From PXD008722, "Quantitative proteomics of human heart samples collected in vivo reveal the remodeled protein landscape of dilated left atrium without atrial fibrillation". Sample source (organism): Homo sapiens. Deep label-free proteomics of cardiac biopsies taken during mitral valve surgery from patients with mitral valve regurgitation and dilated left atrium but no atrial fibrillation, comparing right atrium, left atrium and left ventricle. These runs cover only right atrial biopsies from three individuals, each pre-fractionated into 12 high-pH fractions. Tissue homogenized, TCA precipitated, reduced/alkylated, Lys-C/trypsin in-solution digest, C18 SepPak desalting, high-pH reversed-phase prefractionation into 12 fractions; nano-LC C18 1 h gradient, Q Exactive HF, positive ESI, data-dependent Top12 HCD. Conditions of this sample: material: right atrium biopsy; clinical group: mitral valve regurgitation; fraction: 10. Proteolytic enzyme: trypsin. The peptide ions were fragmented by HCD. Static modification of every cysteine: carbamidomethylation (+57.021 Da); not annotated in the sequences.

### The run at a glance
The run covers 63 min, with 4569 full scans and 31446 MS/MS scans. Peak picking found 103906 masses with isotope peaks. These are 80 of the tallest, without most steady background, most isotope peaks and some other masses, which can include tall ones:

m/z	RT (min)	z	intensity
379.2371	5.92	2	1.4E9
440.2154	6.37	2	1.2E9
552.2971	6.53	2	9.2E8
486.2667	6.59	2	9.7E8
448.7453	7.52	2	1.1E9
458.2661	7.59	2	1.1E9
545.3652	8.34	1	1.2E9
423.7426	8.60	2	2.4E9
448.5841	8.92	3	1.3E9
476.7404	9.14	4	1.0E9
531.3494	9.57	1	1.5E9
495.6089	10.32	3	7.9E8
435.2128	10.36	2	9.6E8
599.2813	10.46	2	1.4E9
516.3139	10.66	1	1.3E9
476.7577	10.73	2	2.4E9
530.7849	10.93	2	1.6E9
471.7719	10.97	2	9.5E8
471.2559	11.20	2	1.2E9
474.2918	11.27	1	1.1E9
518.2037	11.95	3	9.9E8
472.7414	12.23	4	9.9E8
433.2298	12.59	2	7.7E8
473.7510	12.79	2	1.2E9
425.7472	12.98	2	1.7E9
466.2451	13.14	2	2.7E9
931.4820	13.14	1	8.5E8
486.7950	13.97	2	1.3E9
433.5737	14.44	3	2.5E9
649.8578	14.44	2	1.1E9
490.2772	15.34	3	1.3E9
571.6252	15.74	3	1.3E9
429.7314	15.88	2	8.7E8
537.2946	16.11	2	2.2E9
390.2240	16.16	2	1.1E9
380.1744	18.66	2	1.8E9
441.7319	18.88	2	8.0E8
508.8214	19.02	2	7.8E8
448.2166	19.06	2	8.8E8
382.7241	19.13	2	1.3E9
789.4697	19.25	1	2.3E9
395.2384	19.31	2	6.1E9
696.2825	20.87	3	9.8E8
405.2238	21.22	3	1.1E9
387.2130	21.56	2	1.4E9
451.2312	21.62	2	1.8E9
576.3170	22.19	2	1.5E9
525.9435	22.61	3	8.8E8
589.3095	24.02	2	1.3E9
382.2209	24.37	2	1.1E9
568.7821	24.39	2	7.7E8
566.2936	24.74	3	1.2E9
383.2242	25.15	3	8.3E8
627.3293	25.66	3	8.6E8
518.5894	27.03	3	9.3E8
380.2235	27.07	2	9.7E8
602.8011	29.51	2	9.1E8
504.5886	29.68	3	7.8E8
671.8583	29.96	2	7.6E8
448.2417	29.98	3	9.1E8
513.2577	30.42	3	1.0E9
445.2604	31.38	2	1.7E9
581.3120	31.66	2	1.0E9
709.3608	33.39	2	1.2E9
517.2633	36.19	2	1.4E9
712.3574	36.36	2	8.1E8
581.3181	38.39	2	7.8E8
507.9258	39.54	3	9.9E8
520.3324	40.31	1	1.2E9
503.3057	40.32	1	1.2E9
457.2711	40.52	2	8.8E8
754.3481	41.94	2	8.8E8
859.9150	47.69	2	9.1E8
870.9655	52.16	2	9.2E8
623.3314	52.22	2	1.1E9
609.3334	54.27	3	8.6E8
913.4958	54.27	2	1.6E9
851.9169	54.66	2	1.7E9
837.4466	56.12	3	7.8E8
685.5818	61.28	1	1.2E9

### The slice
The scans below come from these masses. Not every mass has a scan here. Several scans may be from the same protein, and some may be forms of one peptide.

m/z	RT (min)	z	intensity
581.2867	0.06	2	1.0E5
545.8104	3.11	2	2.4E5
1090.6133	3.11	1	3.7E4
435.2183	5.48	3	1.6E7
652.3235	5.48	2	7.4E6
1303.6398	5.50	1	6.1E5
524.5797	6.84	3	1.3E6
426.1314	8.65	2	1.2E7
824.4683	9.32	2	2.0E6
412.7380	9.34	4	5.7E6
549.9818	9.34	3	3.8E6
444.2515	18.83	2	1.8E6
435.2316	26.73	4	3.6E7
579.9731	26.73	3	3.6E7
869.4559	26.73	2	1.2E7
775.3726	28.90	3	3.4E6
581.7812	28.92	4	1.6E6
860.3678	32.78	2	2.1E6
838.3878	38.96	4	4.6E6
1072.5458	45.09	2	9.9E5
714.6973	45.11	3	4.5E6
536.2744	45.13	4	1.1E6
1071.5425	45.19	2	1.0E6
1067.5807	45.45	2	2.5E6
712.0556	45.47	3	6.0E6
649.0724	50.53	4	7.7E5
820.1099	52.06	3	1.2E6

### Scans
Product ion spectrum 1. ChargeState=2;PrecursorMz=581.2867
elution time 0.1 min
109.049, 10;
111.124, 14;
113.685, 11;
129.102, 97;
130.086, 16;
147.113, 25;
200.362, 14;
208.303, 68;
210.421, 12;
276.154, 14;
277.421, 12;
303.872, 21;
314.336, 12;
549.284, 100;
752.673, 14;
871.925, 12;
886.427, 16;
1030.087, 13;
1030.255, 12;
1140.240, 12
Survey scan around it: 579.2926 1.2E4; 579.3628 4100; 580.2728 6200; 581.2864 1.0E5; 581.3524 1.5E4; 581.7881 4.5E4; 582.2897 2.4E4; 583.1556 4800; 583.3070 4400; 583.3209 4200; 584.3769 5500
Top hit: KM[+15.9949]M[+15.9949]ATYKEK
Certainty: 90%
Source protein: Succinate dehydrogenase [ubiquinone] iron-sulfur subunit, mitochondrial (SDHB, P21912)
Matched peaks:
m/z 129.10: y1-H2O
m/z 130.09: y1-NH3
m/z 147.11: y1
m/z 276.15: y2
m/z 549.28: precursor-CH4SO++
m/z 886.43: b7

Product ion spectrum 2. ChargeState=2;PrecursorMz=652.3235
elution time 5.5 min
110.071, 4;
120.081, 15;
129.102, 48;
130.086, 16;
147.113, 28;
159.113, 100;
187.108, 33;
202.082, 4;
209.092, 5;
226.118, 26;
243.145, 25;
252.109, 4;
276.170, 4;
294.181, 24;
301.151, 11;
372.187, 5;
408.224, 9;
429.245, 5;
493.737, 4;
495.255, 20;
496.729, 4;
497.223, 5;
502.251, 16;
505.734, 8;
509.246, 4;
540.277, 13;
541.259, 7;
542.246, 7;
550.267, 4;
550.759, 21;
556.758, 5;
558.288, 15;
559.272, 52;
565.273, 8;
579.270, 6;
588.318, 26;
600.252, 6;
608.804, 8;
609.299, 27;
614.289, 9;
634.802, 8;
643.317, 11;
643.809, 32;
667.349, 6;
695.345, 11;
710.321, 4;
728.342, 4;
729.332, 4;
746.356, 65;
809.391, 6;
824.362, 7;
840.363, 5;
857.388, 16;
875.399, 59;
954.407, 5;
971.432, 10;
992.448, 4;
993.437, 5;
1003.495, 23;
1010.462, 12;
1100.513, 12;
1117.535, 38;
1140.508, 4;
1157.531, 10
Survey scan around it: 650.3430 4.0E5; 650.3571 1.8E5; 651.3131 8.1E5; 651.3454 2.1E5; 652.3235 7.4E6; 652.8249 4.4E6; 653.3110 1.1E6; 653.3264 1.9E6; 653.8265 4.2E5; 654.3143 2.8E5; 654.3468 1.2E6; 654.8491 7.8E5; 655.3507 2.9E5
Top hit: SVNKEHNSNFK
Certainty: 99%
Source protein: Beta-sarcoglycan (SGCB, Q16585)
Matched peaks:
m/z 110.07: immonium H
m/z 120.08: immonium F
m/z 129.10: y1-H2O
m/z 130.09: y1-NH3
m/z 147.11: y1
m/z 159.11: a2
m/z 187.11: b2
m/z 202.08: internal NS
m/z 243.15: internal NK
m/z 252.11: internal HN
m/z 276.17: y2-H2O
m/z 294.18: y2
m/z 301.15: b3
m/z 372.19: internal NKE
m/z 408.22: y3
m/z 429.25: b4
m/z 493.74: y8-NH3++
m/z 495.26: y4
m/z 496.73: b9-H2O++
m/z 497.22: b9-NH3++
m/z 502.25: y8++
m/z 505.73: b9++
m/z 509.25: internal NKEH
m/z 540.28: b5-H2O
m/z 541.26: b5-NH3
m/z 550.27: y9-H2O++
m/z 550.76: y9-NH3++
m/z 558.29: b5
m/z 559.27: y9++
m/z 579.27: b10++
m/z 608.80: y10++
m/z 609.30: y5
m/z 643.32: precursor-H2O++
m/z 643.81: precursor-NH3++
m/z 667.35: a6
m/z 695.35: b6
m/z 728.34: y6-H2O
m/z 729.33: y6-NH3
m/z 746.36: y6
m/z 809.39: b7
m/z 857.39: y7-H2O
m/z 875.40: y7
m/z 992.45: b9-H2O
m/z 993.44: b9-NH3
m/z 1003.50: y8
m/z 1010.46: b9
m/z 1100.51: y9-NH3
m/z 1117.54: y9
m/z 1140.51: b10-NH3
m/z 1157.53: b10

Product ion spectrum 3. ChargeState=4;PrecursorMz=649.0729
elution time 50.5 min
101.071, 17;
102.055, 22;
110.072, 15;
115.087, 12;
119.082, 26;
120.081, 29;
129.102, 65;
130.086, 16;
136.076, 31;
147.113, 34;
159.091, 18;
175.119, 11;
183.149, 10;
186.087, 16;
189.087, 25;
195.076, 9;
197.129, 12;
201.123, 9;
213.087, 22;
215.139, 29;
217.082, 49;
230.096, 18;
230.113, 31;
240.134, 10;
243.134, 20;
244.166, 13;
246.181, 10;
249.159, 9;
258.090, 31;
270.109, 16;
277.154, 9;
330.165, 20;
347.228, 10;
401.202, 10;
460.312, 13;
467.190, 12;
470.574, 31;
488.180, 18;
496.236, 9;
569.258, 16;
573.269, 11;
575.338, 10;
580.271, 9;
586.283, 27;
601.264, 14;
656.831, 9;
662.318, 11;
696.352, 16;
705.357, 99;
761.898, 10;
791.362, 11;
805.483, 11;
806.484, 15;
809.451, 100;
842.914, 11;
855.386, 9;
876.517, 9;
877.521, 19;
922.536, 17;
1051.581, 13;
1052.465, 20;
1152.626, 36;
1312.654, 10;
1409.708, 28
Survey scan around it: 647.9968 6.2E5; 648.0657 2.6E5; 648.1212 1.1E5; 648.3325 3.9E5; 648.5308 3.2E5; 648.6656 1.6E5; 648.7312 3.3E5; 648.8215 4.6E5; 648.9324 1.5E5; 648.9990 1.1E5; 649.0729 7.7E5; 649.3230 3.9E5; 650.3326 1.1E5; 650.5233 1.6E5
Top hit: SEIANAPDGAGSLPCTELPHDLSLK picked at isotope +1
Certainty: 99%
Source protein: Reticulon-4 (RTN4, Q9NQC3)
Matched peaks:
m/z 102.06: immonium E
m/z 110.07: immonium H
m/z 129.10: y1-H2O
m/z 130.09: y1-NH3
m/z 147.11: y1
m/z 186.09: internal AN
m/z 189.09: a2
m/z 201.12: internal SL
m/z 213.09: internal PD
m/z 215.14: internal EI-CO
m/z 217.08: b2
m/z 230.10: internal PC-CO
m/z 243.13: internal EI
m/z 258.09: internal PC
m/z 270.11: internal PDG
m/z 330.17: b3
m/z 347.23: y3
m/z 401.20: b4
m/z 460.31: y4
m/z 470.57: y12+++
m/z 488.18: internal PCTE
m/z 569.26: b6-NH3
m/z 575.34: y5
m/z 586.28: b6
m/z 601.26: internal PCTEL
m/z 656.83: y11++
m/z 696.35: y12-H2O++
m/z 705.36: y12++
m/z 761.90: y13++
m/z 809.45: y7
m/z 855.39: b9
m/z 922.54: y8
m/z 1051.58: y9
m/z 1052.47: b12-H2O
m/z 1152.63: y10
m/z 1312.65: y11
m/z 1409.71: y12

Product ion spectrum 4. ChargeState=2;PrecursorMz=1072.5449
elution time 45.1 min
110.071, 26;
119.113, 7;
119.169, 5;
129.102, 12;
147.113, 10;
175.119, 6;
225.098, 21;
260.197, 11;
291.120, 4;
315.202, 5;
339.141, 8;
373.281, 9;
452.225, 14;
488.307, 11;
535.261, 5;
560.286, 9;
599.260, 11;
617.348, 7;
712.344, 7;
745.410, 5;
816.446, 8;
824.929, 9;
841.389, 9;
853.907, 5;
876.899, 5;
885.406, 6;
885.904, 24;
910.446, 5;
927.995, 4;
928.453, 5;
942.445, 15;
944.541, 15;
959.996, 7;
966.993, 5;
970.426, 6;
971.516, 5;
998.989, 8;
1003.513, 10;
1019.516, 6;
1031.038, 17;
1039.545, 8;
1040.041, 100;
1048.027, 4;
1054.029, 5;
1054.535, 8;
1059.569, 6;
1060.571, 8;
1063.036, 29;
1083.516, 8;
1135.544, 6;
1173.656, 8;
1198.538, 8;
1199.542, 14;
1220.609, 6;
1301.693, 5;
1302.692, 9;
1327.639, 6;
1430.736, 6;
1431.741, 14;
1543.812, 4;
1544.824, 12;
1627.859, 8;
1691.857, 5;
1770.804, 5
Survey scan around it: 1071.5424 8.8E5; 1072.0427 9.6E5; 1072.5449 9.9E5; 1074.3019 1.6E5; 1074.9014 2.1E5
Top hit: HSNLM[+15.9949]LEELDKAQEDILK picked at isotope +2
Certainty: 99%
Source protein: Band 4.1-like protein 2 (EPB41L2, O43491)
Matched peaks:
m/z 110.07: immonium H
m/z 129.10: y1-H2O
m/z 147.11: y1
m/z 225.10: b2
m/z 260.20: y2
m/z 339.14: b3
m/z 373.28: y3
m/z 452.23: b4
m/z 488.31: y4
m/z 535.26: b5-CH4SO
m/z 599.26: b5
m/z 617.35: y5
m/z 712.34: b6
m/z 745.41: y6
m/z 816.45: y7
m/z 841.39: b7
m/z 876.90: b15-NH3++
m/z 885.41: b15++
m/z 885.90: b15++ isotope
m/z 944.54: y8
m/z 970.43: b8
m/z 1019.52: b9-CH4SO
m/z 1039.55: precursor-CH4SO++
m/z 1040.04: precursor-CH4SO++ isotope
m/z 1059.57: y9
m/z 1060.57: y9 isotope
m/z 1063.04: precursor-NH3++
m/z 1083.52: b9
m/z 1198.54: b10
m/z 1199.54: b10 isotope
m/z 1301.69: y11
m/z 1302.69: y11 isotope
m/z 1430.74: y12
m/z 1431.74: y12 isotope
m/z 1543.81: y13
m/z 1544.82: y13 isotope

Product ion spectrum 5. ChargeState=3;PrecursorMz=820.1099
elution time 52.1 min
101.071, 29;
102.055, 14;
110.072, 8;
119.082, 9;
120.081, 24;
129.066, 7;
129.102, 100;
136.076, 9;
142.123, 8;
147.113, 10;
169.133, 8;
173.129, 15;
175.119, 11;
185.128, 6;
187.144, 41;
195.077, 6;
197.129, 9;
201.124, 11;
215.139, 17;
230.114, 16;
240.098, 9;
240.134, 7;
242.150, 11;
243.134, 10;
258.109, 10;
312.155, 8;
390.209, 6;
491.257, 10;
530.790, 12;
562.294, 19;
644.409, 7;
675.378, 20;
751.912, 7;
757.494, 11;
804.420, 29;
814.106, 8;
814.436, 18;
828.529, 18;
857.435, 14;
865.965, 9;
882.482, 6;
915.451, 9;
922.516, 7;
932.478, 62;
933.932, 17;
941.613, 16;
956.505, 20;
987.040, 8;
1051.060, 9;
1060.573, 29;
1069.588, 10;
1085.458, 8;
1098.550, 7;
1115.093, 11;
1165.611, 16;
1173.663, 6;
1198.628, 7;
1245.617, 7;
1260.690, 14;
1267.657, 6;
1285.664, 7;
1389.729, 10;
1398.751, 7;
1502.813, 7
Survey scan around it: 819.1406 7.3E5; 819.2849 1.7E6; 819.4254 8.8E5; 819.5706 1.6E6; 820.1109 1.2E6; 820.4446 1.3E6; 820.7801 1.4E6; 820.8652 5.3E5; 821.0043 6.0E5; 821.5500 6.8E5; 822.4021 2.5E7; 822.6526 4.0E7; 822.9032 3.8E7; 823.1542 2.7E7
Top hit: KTQEQLEVLESLKQELATSQR
Certainty: 99%
Source protein: Huntingtin-interacting protein 1 (HIP1, O00291)
Matched peaks:
m/z 101.07: immonium Q
m/z 102.06: immonium E
m/z 173.13: internal SL-CO
m/z 175.12: y1
m/z 185.13: internal LA
m/z 201.12: internal SL
m/z 215.14: internal LE-CO
m/z 230.11: internal TQ
m/z 240.10: internal QE-H2O
m/z 242.15: internal QL
m/z 243.13: internal LE
m/z 258.11: internal QE
m/z 390.21: y3
m/z 491.26: y4
m/z 530.79: y9++
m/z 562.29: y5
m/z 675.38: y6
m/z 751.91: y13++
m/z 804.42: y7
m/z 814.11: precursor-H2O+++
m/z 814.44: precursor-NH3+++
m/z 857.44: b7
m/z 865.97: y15++
m/z 915.45: y8-NH3
m/z 922.52: y16++
m/z 932.48: y8
m/z 956.51: b8
m/z 1051.06: y18++
m/z 1060.57: y9
m/z 1069.59: b9
m/z 1115.09: y19++
m/z 1165.61: y20++
m/z 1173.66: y10
m/z 1198.63: b10
m/z 1260.69: y11
m/z 1267.66: b11-H2O
m/z 1285.66: b11
m/z 1389.73: y12
m/z 1398.75: b12
m/z 1502.81: y13

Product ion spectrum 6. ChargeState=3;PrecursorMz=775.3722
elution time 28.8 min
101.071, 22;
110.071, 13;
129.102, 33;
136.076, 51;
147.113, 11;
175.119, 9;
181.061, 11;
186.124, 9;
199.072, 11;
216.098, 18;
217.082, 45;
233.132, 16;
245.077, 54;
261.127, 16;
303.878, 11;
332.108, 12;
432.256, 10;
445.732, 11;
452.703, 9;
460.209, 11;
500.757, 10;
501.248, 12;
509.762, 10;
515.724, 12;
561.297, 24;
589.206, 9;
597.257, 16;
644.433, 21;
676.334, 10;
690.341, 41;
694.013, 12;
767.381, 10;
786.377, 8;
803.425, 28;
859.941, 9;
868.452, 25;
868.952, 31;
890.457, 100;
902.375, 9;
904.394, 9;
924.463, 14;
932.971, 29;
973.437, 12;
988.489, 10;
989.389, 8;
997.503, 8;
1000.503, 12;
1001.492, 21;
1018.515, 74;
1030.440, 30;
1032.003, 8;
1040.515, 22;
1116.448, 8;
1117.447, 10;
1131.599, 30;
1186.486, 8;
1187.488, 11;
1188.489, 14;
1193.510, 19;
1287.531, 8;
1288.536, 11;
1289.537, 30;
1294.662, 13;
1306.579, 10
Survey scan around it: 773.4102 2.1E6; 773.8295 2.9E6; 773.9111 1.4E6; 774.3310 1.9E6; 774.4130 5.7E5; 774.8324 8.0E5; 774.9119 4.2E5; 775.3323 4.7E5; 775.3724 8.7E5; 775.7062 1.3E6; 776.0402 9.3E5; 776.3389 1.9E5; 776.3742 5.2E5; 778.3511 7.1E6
Top hit: DESQEGKQQYLQSIEEREK
Certainty: 99%
Source protein: Succinate dehydrogenase [ubiquinone] iron-sulfur subunit, mitochondrial (SDHB, P21912)
Matched peaks:
m/z 101.07: immonium Q
m/z 129.10: y1-H2O
m/z 136.08: immonium Y
m/z 147.11: y1
m/z 186.12: internal GK
m/z 216.10: internal SQ
m/z 217.08: a2
m/z 245.08: b2
m/z 332.11: b3
m/z 432.26: y3
m/z 445.73: y7++
m/z 500.76: y8-H2O++
m/z 501.25: y8-NH3++
m/z 509.76: y8++
m/z 515.72: b9++
m/z 561.30: y4
m/z 589.21: b5
m/z 597.26: b10++
m/z 690.34: y5
m/z 694.01: y17+++
m/z 767.38: y12-NH3++
m/z 803.43: y6
m/z 859.94: y14-NH3++
m/z 868.45: y14++
m/z 868.95: y14++ isotope
m/z 890.46: y7
m/z 924.46: y15-NH3++
m/z 932.97: y15++
m/z 988.49: y16-NH3++
m/z 1000.50: y8-H2O
m/z 1001.49: y8-NH3
m/z 1018.52: y8
m/z 1030.44: b9
m/z 1032.00: y17-NH3++
m/z 1040.52: y17++
m/z 1131.60: y9
m/z 1193.51: b10
m/z 1294.66: y10
m/z 1306.58: b11

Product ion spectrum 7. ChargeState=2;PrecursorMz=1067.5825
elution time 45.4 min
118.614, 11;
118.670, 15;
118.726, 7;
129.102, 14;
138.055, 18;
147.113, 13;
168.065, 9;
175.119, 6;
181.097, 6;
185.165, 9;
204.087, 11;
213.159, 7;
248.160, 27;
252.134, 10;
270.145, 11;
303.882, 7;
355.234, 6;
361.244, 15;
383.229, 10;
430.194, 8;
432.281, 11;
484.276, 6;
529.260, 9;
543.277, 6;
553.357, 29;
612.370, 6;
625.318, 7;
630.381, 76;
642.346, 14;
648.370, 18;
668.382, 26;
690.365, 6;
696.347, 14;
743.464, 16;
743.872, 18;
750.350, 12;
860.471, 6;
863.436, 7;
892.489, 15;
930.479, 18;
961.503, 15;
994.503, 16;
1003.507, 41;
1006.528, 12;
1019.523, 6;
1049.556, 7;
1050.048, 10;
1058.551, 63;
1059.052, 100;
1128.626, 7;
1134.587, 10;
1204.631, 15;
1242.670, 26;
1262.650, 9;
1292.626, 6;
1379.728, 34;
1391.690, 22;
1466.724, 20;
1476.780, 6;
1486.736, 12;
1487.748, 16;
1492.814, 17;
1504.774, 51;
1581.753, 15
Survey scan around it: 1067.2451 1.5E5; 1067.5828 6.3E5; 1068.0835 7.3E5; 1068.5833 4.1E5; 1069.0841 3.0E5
Top hit: LVSN[+0.9840]NILHNQQELPTALTK
Certainty: 95%
Source protein: Reticulon-4 (RTN4, Q9NQC3)
Matched peaks:
m/z 129.10: y1-H2O
m/z 147.11: y1
m/z 185.17: a2
m/z 213.16: b2
m/z 248.16: y2
m/z 252.13: internal PTA-H2O
m/z 270.15: internal PTA
m/z 361.24: y3
m/z 383.23: internal LPTA
m/z 430.19: internal SN[+0.9840]NI
m/z 432.28: y4
m/z 484.28: internal PTALT
m/z 529.26: b5
m/z 612.37: y6-H2O
m/z 625.32: b6-NH3
m/z 630.38: y6
m/z 642.35: b6
m/z 690.37: y12++
m/z 696.35: b12++
m/z 743.46: y7
m/z 860.47: y15++
m/z 892.49: b8
m/z 961.50: y17++
m/z 1006.53: b9
m/z 1128.63: y10
m/z 1134.59: b10
m/z 1242.67: y11
m/z 1262.65: b11
m/z 1379.73: y12
m/z 1391.69: b12
m/z 1476.78: a13
m/z 1487.75: b13-NH3
m/z 1492.81: y13
m/z 1504.77: b13

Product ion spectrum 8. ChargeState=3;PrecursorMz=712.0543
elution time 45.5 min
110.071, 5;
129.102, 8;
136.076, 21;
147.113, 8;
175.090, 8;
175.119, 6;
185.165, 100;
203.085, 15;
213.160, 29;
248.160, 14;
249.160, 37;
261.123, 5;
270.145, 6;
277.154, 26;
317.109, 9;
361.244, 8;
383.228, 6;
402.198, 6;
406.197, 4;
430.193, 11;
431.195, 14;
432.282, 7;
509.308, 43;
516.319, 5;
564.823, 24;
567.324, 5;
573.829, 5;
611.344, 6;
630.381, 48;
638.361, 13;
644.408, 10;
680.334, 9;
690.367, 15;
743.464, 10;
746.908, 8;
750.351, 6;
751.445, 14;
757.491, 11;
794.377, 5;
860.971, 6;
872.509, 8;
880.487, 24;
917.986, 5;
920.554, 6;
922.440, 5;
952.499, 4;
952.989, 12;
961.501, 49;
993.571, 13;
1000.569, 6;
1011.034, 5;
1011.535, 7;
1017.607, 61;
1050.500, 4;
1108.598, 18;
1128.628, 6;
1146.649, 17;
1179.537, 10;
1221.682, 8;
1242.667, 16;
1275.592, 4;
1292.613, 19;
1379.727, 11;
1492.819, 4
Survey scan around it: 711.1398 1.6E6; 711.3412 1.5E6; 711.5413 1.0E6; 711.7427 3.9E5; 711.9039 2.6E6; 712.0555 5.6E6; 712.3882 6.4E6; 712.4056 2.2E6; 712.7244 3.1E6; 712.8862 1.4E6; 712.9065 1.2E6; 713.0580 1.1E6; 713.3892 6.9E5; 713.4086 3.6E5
Same neutral mass as scan 7, at another charge and at about the same time. A modification may sit on another residue here, which would move the fragments between the two sites. Shared peaks include scan 7's y6, y7, y10, y11, y12, y12++, y13 and y17++.
Top hit: LVSNN[+0.9840]ILHNQQELPTALTK
Certainty: 75%
Next best: LVSN[+0.9840]NILHNQQELPTALTK (20%)
Source protein: Reticulon-4 (RTN4, Q9NQC3)
Matched peaks (top candidate):
m/z 110.07: immonium H
m/z 129.10: y1-H2O
m/z 147.11: y1
m/z 185.17: a2
m/z 213.16: b2
m/z 248.16: y2
m/z 270.15: internal PTA
m/z 317.11: internal SNN[+0.9840]
m/z 361.24: y3
m/z 383.23: internal LPTA
m/z 430.19: internal SNN[+0.9840]I
m/z 432.28: y4
m/z 630.38: y6
m/z 690.37: y12++
m/z 743.46: y7
m/z 746.91: y13++
m/z 860.97: y15++
m/z 872.51: y8
m/z 917.99: y16++
m/z 952.50: y17-H2O++
m/z 952.99: y17-NH3++
m/z 961.50: y17++
m/z 1000.57: y9
m/z 1011.03: y18++
m/z 1011.54: y18++ isotope
m/z 1128.63: y10
m/z 1242.67: y11
m/z 1379.73: y12
m/z 1492.82: y13

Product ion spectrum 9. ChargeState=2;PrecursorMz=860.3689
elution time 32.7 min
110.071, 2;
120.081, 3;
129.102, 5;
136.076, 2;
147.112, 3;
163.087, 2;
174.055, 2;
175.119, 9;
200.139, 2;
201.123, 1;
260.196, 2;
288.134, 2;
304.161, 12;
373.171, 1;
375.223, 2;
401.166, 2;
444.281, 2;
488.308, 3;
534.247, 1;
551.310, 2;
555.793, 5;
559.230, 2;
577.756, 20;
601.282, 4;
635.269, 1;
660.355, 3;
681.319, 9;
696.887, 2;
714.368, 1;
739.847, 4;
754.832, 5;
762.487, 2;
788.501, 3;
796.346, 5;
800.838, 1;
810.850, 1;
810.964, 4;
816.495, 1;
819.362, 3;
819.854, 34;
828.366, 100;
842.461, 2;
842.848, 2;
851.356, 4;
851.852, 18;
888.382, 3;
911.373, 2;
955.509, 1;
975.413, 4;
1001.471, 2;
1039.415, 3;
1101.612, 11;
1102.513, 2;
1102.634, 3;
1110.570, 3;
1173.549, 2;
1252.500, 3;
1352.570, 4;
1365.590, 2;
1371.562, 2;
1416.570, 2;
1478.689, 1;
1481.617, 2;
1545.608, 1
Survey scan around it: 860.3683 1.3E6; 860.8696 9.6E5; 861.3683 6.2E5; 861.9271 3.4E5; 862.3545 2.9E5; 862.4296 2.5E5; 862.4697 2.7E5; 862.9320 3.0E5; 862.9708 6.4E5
Top hit: W[+3.9949]M[+15.9949]IDSRDDFTEER
Certainty: 90%
Source protein: Succinate dehydrogenase [ubiquinone] iron-sulfur subunit, mitochondrial (SDHB, P21912)
Matched peaks:
m/z 120.08: immonium F
m/z 163.09: a1
m/z 175.12: y1
m/z 304.16: y2
m/z 534.25: y4
m/z 577.76: y9++
m/z 635.27: y10++
m/z 681.32: y5
m/z 796.35: y6
m/z 828.37: precursor-CH4SO++
m/z 851.36: precursor-H2O++
m/z 851.85: precursor-NH3++
m/z 911.37: y7
m/z 975.41: b8-CH4SO
m/z 1039.42: b8
m/z 1252.50: y10-NH3
m/z 1352.57: b11-CH4SO
m/z 1365.59: y11-NH3
m/z 1416.57: b11
m/z 1481.62: b12-CH4SO
m/z 1545.61: b12

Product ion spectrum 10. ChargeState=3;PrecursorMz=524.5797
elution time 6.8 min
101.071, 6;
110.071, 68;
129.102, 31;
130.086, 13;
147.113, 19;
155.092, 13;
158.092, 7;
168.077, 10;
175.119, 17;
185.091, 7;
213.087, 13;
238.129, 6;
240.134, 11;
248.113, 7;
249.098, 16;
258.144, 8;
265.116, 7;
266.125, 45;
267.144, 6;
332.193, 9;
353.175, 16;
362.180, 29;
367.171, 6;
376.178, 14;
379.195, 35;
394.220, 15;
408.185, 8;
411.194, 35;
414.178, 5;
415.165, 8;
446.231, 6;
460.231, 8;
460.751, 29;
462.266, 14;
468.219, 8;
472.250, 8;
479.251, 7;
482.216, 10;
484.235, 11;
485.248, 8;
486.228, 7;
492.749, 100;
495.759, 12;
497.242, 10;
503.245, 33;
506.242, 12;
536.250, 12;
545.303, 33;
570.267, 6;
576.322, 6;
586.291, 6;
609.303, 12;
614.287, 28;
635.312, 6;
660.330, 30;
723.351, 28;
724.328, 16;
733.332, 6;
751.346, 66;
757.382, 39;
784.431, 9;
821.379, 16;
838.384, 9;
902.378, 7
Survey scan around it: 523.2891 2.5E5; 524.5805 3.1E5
Top hit: EAREQHPDM[+15.9949]SVTR
Certainty: 99%
Source protein: Band 4.1-like protein 2 (EPB41L2, O43491)
Matched peaks:
m/z 101.07: immonium Q
m/z 110.07: immonium H
m/z 158.09: y1-NH3
m/z 175.12: y1
m/z 367.17: b6-H2O++
m/z 376.18: b6++
m/z 379.20: y7-CH4SO++
m/z 411.19: y7++
m/z 462.27: y4
m/z 468.22: b4-H2O
m/z 482.22: b8++
m/z 485.25: internal AREQ
m/z 486.23: b4
m/z 503.25: precursor-CH4SO+++
m/z 545.30: y5-CH4SO
m/z 586.29: a5
m/z 609.30: y5
m/z 614.29: b5
m/z 660.33: y6-CH4SO
m/z 723.35: a6
m/z 724.33: y6
m/z 733.33: b6-H2O
m/z 751.35: b6
m/z 757.38: y7-CH4SO
m/z 821.38: y7

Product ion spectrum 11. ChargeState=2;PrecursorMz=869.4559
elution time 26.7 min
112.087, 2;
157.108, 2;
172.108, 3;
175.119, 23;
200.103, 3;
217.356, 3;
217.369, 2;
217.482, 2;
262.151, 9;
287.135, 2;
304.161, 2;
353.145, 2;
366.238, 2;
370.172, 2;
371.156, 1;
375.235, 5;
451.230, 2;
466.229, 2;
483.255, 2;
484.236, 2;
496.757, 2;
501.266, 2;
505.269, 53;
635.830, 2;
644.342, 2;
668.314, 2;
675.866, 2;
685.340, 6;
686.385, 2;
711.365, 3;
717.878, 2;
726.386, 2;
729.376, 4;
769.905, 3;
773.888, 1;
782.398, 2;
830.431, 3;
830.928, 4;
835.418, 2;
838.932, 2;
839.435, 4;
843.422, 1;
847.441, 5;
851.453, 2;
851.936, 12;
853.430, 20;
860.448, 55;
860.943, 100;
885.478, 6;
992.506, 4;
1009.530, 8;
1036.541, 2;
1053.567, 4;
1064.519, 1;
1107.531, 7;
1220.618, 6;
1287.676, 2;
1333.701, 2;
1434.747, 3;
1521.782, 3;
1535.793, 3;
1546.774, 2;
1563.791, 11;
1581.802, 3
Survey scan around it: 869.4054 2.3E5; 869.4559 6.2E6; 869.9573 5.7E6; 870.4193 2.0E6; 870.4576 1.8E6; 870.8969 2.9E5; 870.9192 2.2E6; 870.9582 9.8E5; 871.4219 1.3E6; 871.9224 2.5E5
Top hit: QASTLIDRPAPHFER
Certainty: 99%
Source protein: Band 4.1-like protein 2 (EPB41L2, O43491)
Matched peaks:
m/z 112.09: immonium R-NH3
m/z 157.11: y1-H2O
m/z 172.11: a2
m/z 175.12: y1
m/z 200.10: b2
m/z 287.14: b3
m/z 304.16: y2
m/z 370.17: b4-H2O
m/z 371.16: b4-NH3
m/z 451.23: y3
m/z 483.26: b5-H2O
m/z 484.24: b5-NH3
m/z 496.76: y8-NH3++
m/z 501.27: b5
m/z 505.27: y8++
m/z 635.83: b12-NH3++
m/z 644.34: b12++
m/z 668.31: y5-NH3
m/z 675.87: y11++
m/z 685.34: y5
m/z 711.37: b7-H2O
m/z 717.88: b13++
m/z 726.39: y12++
m/z 729.38: b7
m/z 769.91: y13++
m/z 773.89: b14-NH3++
m/z 782.40: b14++
m/z 835.42: y7-H2O
m/z 853.43: y7
m/z 860.45: precursor-H2O++
m/z 860.94: precursor-NH3++
m/z 885.48: b8
m/z 992.51: y8-NH3
m/z 1009.53: y8
m/z 1036.54: b10-NH3
m/z 1053.57: b10
m/z 1107.53: y9-NH3
m/z 1220.62: y10-NH3
m/z 1287.68: b12
m/z 1333.70: y11-NH3
m/z 1434.75: b13
m/z 1521.78: y13-NH3
m/z 1535.79: a14
m/z 1546.77: b14-NH3
m/z 1563.79: b14

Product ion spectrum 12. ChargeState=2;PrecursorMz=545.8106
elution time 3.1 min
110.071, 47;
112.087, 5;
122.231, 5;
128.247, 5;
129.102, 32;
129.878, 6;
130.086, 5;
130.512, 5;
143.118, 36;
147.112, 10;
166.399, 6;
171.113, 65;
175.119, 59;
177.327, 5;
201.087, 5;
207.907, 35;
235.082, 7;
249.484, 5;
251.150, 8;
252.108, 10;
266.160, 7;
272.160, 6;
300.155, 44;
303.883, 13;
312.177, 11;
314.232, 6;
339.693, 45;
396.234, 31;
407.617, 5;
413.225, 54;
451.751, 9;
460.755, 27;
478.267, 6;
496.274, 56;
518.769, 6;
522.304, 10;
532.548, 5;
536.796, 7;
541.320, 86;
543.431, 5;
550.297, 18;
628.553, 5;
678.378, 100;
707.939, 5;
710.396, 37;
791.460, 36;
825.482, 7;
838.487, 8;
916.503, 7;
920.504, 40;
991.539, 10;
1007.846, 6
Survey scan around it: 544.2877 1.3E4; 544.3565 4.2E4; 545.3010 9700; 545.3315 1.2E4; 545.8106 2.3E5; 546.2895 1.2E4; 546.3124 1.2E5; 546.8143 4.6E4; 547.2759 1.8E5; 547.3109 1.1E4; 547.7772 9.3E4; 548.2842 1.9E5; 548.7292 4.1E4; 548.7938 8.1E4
Top hit: VAELHKTHR
Certainty: 99%
Source protein: Band 4.1-like protein 2 (EPB41L2, O43491)
Matched peaks:
m/z 110.07: immonium H
m/z 112.09: immonium R-NH3
m/z 143.12: a2
m/z 171.11: b2
m/z 175.12: y1
m/z 201.09: internal AE
m/z 251.15: internal LH
m/z 266.16: internal HK
m/z 272.16: a3
m/z 300.16: b3
m/z 312.18: y2
m/z 339.69: y5++
m/z 396.23: y6++
m/z 413.23: y3
m/z 451.75: y7-H2O++
m/z 460.76: y7++
m/z 496.27: y8++
m/z 522.30: a5
m/z 541.32: y4
m/z 550.30: b5
m/z 678.38: y5
m/z 791.46: y6
m/z 916.50: b8
m/z 920.50: y7
m/z 991.54: y8

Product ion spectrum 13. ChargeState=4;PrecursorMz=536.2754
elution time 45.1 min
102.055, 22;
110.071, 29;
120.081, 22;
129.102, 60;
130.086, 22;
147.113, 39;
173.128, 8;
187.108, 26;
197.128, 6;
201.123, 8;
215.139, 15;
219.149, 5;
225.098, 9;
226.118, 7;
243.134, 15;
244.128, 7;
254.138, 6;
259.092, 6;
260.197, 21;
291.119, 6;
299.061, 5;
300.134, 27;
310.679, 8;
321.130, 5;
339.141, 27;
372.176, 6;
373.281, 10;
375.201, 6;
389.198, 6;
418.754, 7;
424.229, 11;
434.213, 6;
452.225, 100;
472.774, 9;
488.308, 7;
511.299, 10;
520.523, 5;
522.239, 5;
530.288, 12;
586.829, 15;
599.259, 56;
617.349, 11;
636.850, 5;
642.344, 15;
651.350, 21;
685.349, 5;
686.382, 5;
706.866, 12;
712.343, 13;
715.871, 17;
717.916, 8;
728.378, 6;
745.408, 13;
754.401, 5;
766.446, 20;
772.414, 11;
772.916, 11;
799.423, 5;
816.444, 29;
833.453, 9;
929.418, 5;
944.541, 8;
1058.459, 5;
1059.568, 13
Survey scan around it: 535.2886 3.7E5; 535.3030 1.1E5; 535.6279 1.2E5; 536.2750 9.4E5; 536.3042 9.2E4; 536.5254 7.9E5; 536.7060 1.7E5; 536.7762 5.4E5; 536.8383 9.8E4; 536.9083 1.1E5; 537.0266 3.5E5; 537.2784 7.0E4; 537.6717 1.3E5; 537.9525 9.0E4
Top hit: HSNLM[+15.9949]LEELDKAQEDILK
Certainty: 99%
Source protein: Band 4.1-like protein 2 (EPB41L2, O43491)
Matched peaks:
m/z 102.06: immonium E
m/z 110.07: immonium H
m/z 129.10: y1-H2O
m/z 130.09: y1-NH3
m/z 147.11: y1
m/z 215.14: internal LE-CO
m/z 225.10: b2
m/z 243.13: internal LE
m/z 244.13: internal DK
m/z 259.09: internal EE
m/z 260.20: y2
m/z 300.13: b5++
m/z 321.13: b3-H2O
m/z 339.14: b3
m/z 372.18: internal LEE
m/z 373.28: y3
m/z 424.23: a4
m/z 434.21: b4-H2O
m/z 452.23: b4
m/z 472.77: y8++
m/z 488.31: y4
m/z 530.29: y9++
m/z 586.83: y10++
m/z 599.26: b5
m/z 617.35: y5
m/z 642.34: y11-H2O++
m/z 651.35: y11++
m/z 706.87: y12-H2O++
m/z 712.34: b6
m/z 715.87: y12++
m/z 728.38: y6-NH3
m/z 745.41: y6
m/z 772.41: y13++
m/z 772.92: y13++ isotope
m/z 799.42: y7-NH3
m/z 816.44: y7
m/z 944.54: y8
m/z 1059.57: y9

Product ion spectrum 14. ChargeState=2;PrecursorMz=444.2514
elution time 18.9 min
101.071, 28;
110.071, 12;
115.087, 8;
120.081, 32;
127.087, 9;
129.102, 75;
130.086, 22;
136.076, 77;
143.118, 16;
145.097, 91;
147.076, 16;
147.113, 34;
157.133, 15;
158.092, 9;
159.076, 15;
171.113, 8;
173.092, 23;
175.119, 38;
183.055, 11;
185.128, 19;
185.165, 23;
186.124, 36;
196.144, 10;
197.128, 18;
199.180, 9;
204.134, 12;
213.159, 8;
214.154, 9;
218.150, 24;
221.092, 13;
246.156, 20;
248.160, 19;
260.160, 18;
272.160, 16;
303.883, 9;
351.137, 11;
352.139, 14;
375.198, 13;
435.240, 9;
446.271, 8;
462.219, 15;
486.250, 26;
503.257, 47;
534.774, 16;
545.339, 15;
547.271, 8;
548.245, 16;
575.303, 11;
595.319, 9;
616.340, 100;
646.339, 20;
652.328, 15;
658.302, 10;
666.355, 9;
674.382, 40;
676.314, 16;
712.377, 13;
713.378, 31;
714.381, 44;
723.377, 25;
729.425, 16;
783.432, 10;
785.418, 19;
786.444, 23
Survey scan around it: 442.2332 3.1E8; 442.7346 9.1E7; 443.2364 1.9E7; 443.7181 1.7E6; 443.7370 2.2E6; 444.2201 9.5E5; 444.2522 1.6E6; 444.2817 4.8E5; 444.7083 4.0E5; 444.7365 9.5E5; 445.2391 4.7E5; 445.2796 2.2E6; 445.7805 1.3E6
Top hit: TGILQEAR
Certainty: 99%
Source protein: Synaptopodin 2-like protein (SYNPO2L, Q9H987)
Matched peaks:
m/z 101.07: immonium Q
m/z 158.09: y1-NH3
m/z 159.08: b2
m/z 175.12: y1
m/z 246.16: y2
m/z 272.16: b3
m/z 375.20: y3
m/z 503.26: y4
m/z 616.34: y5
m/z 713.38: b7
m/z 729.43: y6
m/z 786.44: y7

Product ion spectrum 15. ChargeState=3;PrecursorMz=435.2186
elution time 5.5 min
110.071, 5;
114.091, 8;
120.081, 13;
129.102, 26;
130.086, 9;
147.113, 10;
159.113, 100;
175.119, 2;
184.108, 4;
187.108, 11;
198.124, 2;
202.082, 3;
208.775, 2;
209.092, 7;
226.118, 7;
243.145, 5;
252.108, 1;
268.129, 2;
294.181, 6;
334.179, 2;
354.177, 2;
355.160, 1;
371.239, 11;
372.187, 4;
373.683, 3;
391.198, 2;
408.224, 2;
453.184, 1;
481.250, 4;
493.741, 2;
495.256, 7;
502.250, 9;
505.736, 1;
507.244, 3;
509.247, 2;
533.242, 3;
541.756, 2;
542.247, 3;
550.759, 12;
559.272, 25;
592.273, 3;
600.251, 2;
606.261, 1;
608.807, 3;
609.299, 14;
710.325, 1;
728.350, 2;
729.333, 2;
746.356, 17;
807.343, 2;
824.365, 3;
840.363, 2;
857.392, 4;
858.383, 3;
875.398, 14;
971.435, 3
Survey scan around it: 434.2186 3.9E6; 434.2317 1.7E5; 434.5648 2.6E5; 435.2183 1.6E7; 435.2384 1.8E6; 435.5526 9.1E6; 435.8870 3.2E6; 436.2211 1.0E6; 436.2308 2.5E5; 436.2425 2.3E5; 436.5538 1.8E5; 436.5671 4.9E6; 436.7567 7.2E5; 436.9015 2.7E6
Same neutral mass as scan 2, in a different charge state and at about the same time. Shared peaks include scan 2's y3, y4, y5, y6, y7, y8++, y9++ and y10++.
Top hit: SVNKEHNSNFK
Certainty: 99%
Source protein: Beta-sarcoglycan (SGCB, Q16585)
Matched peaks:
m/z 110.07: immonium H
m/z 120.08: immonium F
m/z 129.10: y1-H2O
m/z 130.09: y1-NH3
m/z 147.11: y1
m/z 159.11: a2
m/z 187.11: b2
m/z 202.08: internal NS
m/z 243.15: internal NK
m/z 252.11: internal HN
m/z 294.18: y2
m/z 354.18: internal NKE-H2O
m/z 372.19: internal NKE
m/z 373.68: y6++
m/z 391.20: y3-NH3
m/z 408.22: y3
m/z 453.18: internal HNSN
m/z 493.74: y8-NH3++
m/z 495.26: y4
m/z 502.25: y8++
m/z 505.74: b9++
m/z 509.25: internal NKEH
m/z 550.76: y9-NH3++
m/z 559.27: y9++
m/z 592.27: y5-NH3
m/z 608.81: y10++
m/z 609.30: y5
m/z 728.35: y6-H2O
m/z 729.33: y6-NH3
m/z 746.36: y6
m/z 857.39: y7-H2O
m/z 875.40: y7

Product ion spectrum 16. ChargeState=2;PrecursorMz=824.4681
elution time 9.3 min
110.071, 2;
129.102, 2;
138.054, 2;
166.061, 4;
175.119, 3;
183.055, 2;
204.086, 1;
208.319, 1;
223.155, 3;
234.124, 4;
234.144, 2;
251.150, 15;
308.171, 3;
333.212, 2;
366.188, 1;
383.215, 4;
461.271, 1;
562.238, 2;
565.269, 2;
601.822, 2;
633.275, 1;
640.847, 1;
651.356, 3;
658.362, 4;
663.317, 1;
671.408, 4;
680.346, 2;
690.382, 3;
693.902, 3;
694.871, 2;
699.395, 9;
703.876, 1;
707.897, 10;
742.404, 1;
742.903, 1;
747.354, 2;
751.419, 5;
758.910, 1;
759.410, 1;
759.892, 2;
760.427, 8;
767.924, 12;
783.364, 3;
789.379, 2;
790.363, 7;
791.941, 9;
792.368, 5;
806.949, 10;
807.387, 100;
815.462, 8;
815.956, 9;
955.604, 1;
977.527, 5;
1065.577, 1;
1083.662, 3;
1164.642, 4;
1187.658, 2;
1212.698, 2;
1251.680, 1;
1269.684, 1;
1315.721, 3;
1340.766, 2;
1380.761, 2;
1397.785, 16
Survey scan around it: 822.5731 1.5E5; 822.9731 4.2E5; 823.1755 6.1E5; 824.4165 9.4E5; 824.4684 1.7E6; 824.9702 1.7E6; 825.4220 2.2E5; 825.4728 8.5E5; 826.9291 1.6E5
Top hit: LHGGAEQRKPLQVSK
Certainty: 99%
Source protein: Synaptopodin 2-like protein (SYNPO2L, Q9H987)
Matched peaks:
m/z 110.07: immonium H
m/z 129.10: y1-H2O
m/z 223.16: a2
m/z 234.14: y2
m/z 251.15: b2
m/z 308.17: b3
m/z 333.21: y3
m/z 461.27: y4
m/z 565.27: b6
m/z 658.36: b12++
m/z 671.41: y6
m/z 699.40: y13++
m/z 707.90: b13++
m/z 742.40: b14-H2O++
m/z 742.90: b14-NH3++
m/z 751.42: b14++
m/z 759.41: y14-NH3++
m/z 767.92: y14++
m/z 815.46: precursor-H2O++
m/z 815.96: precursor-NH3++
m/z 955.60: y8
m/z 977.53: b9
m/z 1083.66: y9
m/z 1187.66: b11
m/z 1212.70: y10
m/z 1315.72: b12
m/z 1340.77: y12
m/z 1380.76: y13-NH3
m/z 1397.79: y13

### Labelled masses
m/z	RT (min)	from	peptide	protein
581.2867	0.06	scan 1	KM[+15.9949]M[+15.9949]ATYKEK	SDHB
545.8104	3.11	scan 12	VAELHKTHR	EPB41L2
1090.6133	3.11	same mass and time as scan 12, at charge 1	VAELHKTHR	EPB41L2
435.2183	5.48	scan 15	SVNKEHNSNFK	SGCB
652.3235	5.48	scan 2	SVNKEHNSNFK	SGCB
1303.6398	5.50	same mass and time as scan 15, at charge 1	SVNKEHNSNFK	SGCB
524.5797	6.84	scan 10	EAREQHPDM[+15.9949]SVTR	EPB41L2
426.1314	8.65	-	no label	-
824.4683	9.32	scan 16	LHGGAEQRKPLQVSK	SYNPO2L
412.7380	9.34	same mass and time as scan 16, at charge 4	LHGGAEQRKPLQVSK	SYNPO2L
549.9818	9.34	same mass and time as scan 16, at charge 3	LHGGAEQRKPLQVSK	SYNPO2L
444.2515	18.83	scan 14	TGILQEAR	SYNPO2L
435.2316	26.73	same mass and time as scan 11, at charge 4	QASTLIDRPAPHFER	EPB41L2
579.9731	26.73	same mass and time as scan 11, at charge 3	QASTLIDRPAPHFER	EPB41L2
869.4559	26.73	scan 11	QASTLIDRPAPHFER	EPB41L2
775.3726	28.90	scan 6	DESQEGKQQYLQSIEEREK	SDHB
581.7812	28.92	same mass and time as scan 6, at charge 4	DESQEGKQQYLQSIEEREK	SDHB
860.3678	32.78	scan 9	W[+3.9949]M[+15.9949]IDSRDDFTEER	SDHB
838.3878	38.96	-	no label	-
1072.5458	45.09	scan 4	HSNLM[+15.9949]LEELDKAQEDILK picked at isotope +2	EPB41L2
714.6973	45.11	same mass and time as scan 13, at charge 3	HSNLM[+15.9949]LEELDKAQEDILK	EPB41L2
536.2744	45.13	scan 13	HSNLM[+15.9949]LEELDKAQEDILK	EPB41L2
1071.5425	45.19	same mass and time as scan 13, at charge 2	HSNLM[+15.9949]LEELDKAQEDILK	EPB41L2
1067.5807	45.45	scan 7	LVSN[+0.9840]NILHNQQELPTALTK	RTN4
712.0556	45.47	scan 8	LVSNN[+0.9840]ILHNQQELPTALTK (site uncertain)	RTN4
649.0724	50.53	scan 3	SEIANAPDGAGSLPCTELPHDLSLK picked at isotope +1	RTN4
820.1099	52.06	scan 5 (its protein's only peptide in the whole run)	KTQEQLEVLESLKQELATSQR	HIP1 (rests on one peptide)

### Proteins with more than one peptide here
- Scans 1, 6 and 9: 3 peptides of Succinate dehydrogenase [ubiquinone] iron-sulfur subunit, mitochondrial (SDHB, P21912). These scans cover residues 161-179, 218-230 and 268-276 of its 280 residues.
- Scans 3, 7 and 8: 2 peptides of Reticulon-4 (RTN4, Q9NQC3). These scans cover residues 334-352 and 898-922 of its 1192 residues.
- Scans 4, 10, 11, 12 and 13: 4 peptides of Band 4.1-like protein 2 (EPB41L2, O43491). These scans cover residues 375-383, 527-541, 626-643 and 978-990 of its 1005 residues.
- Scans 14 and 16: 2 peptides of Synaptopodin 2-like protein (SYNPO2L, Q9H987). These scans cover residues 21-35 and 621-628 of its 977 residues.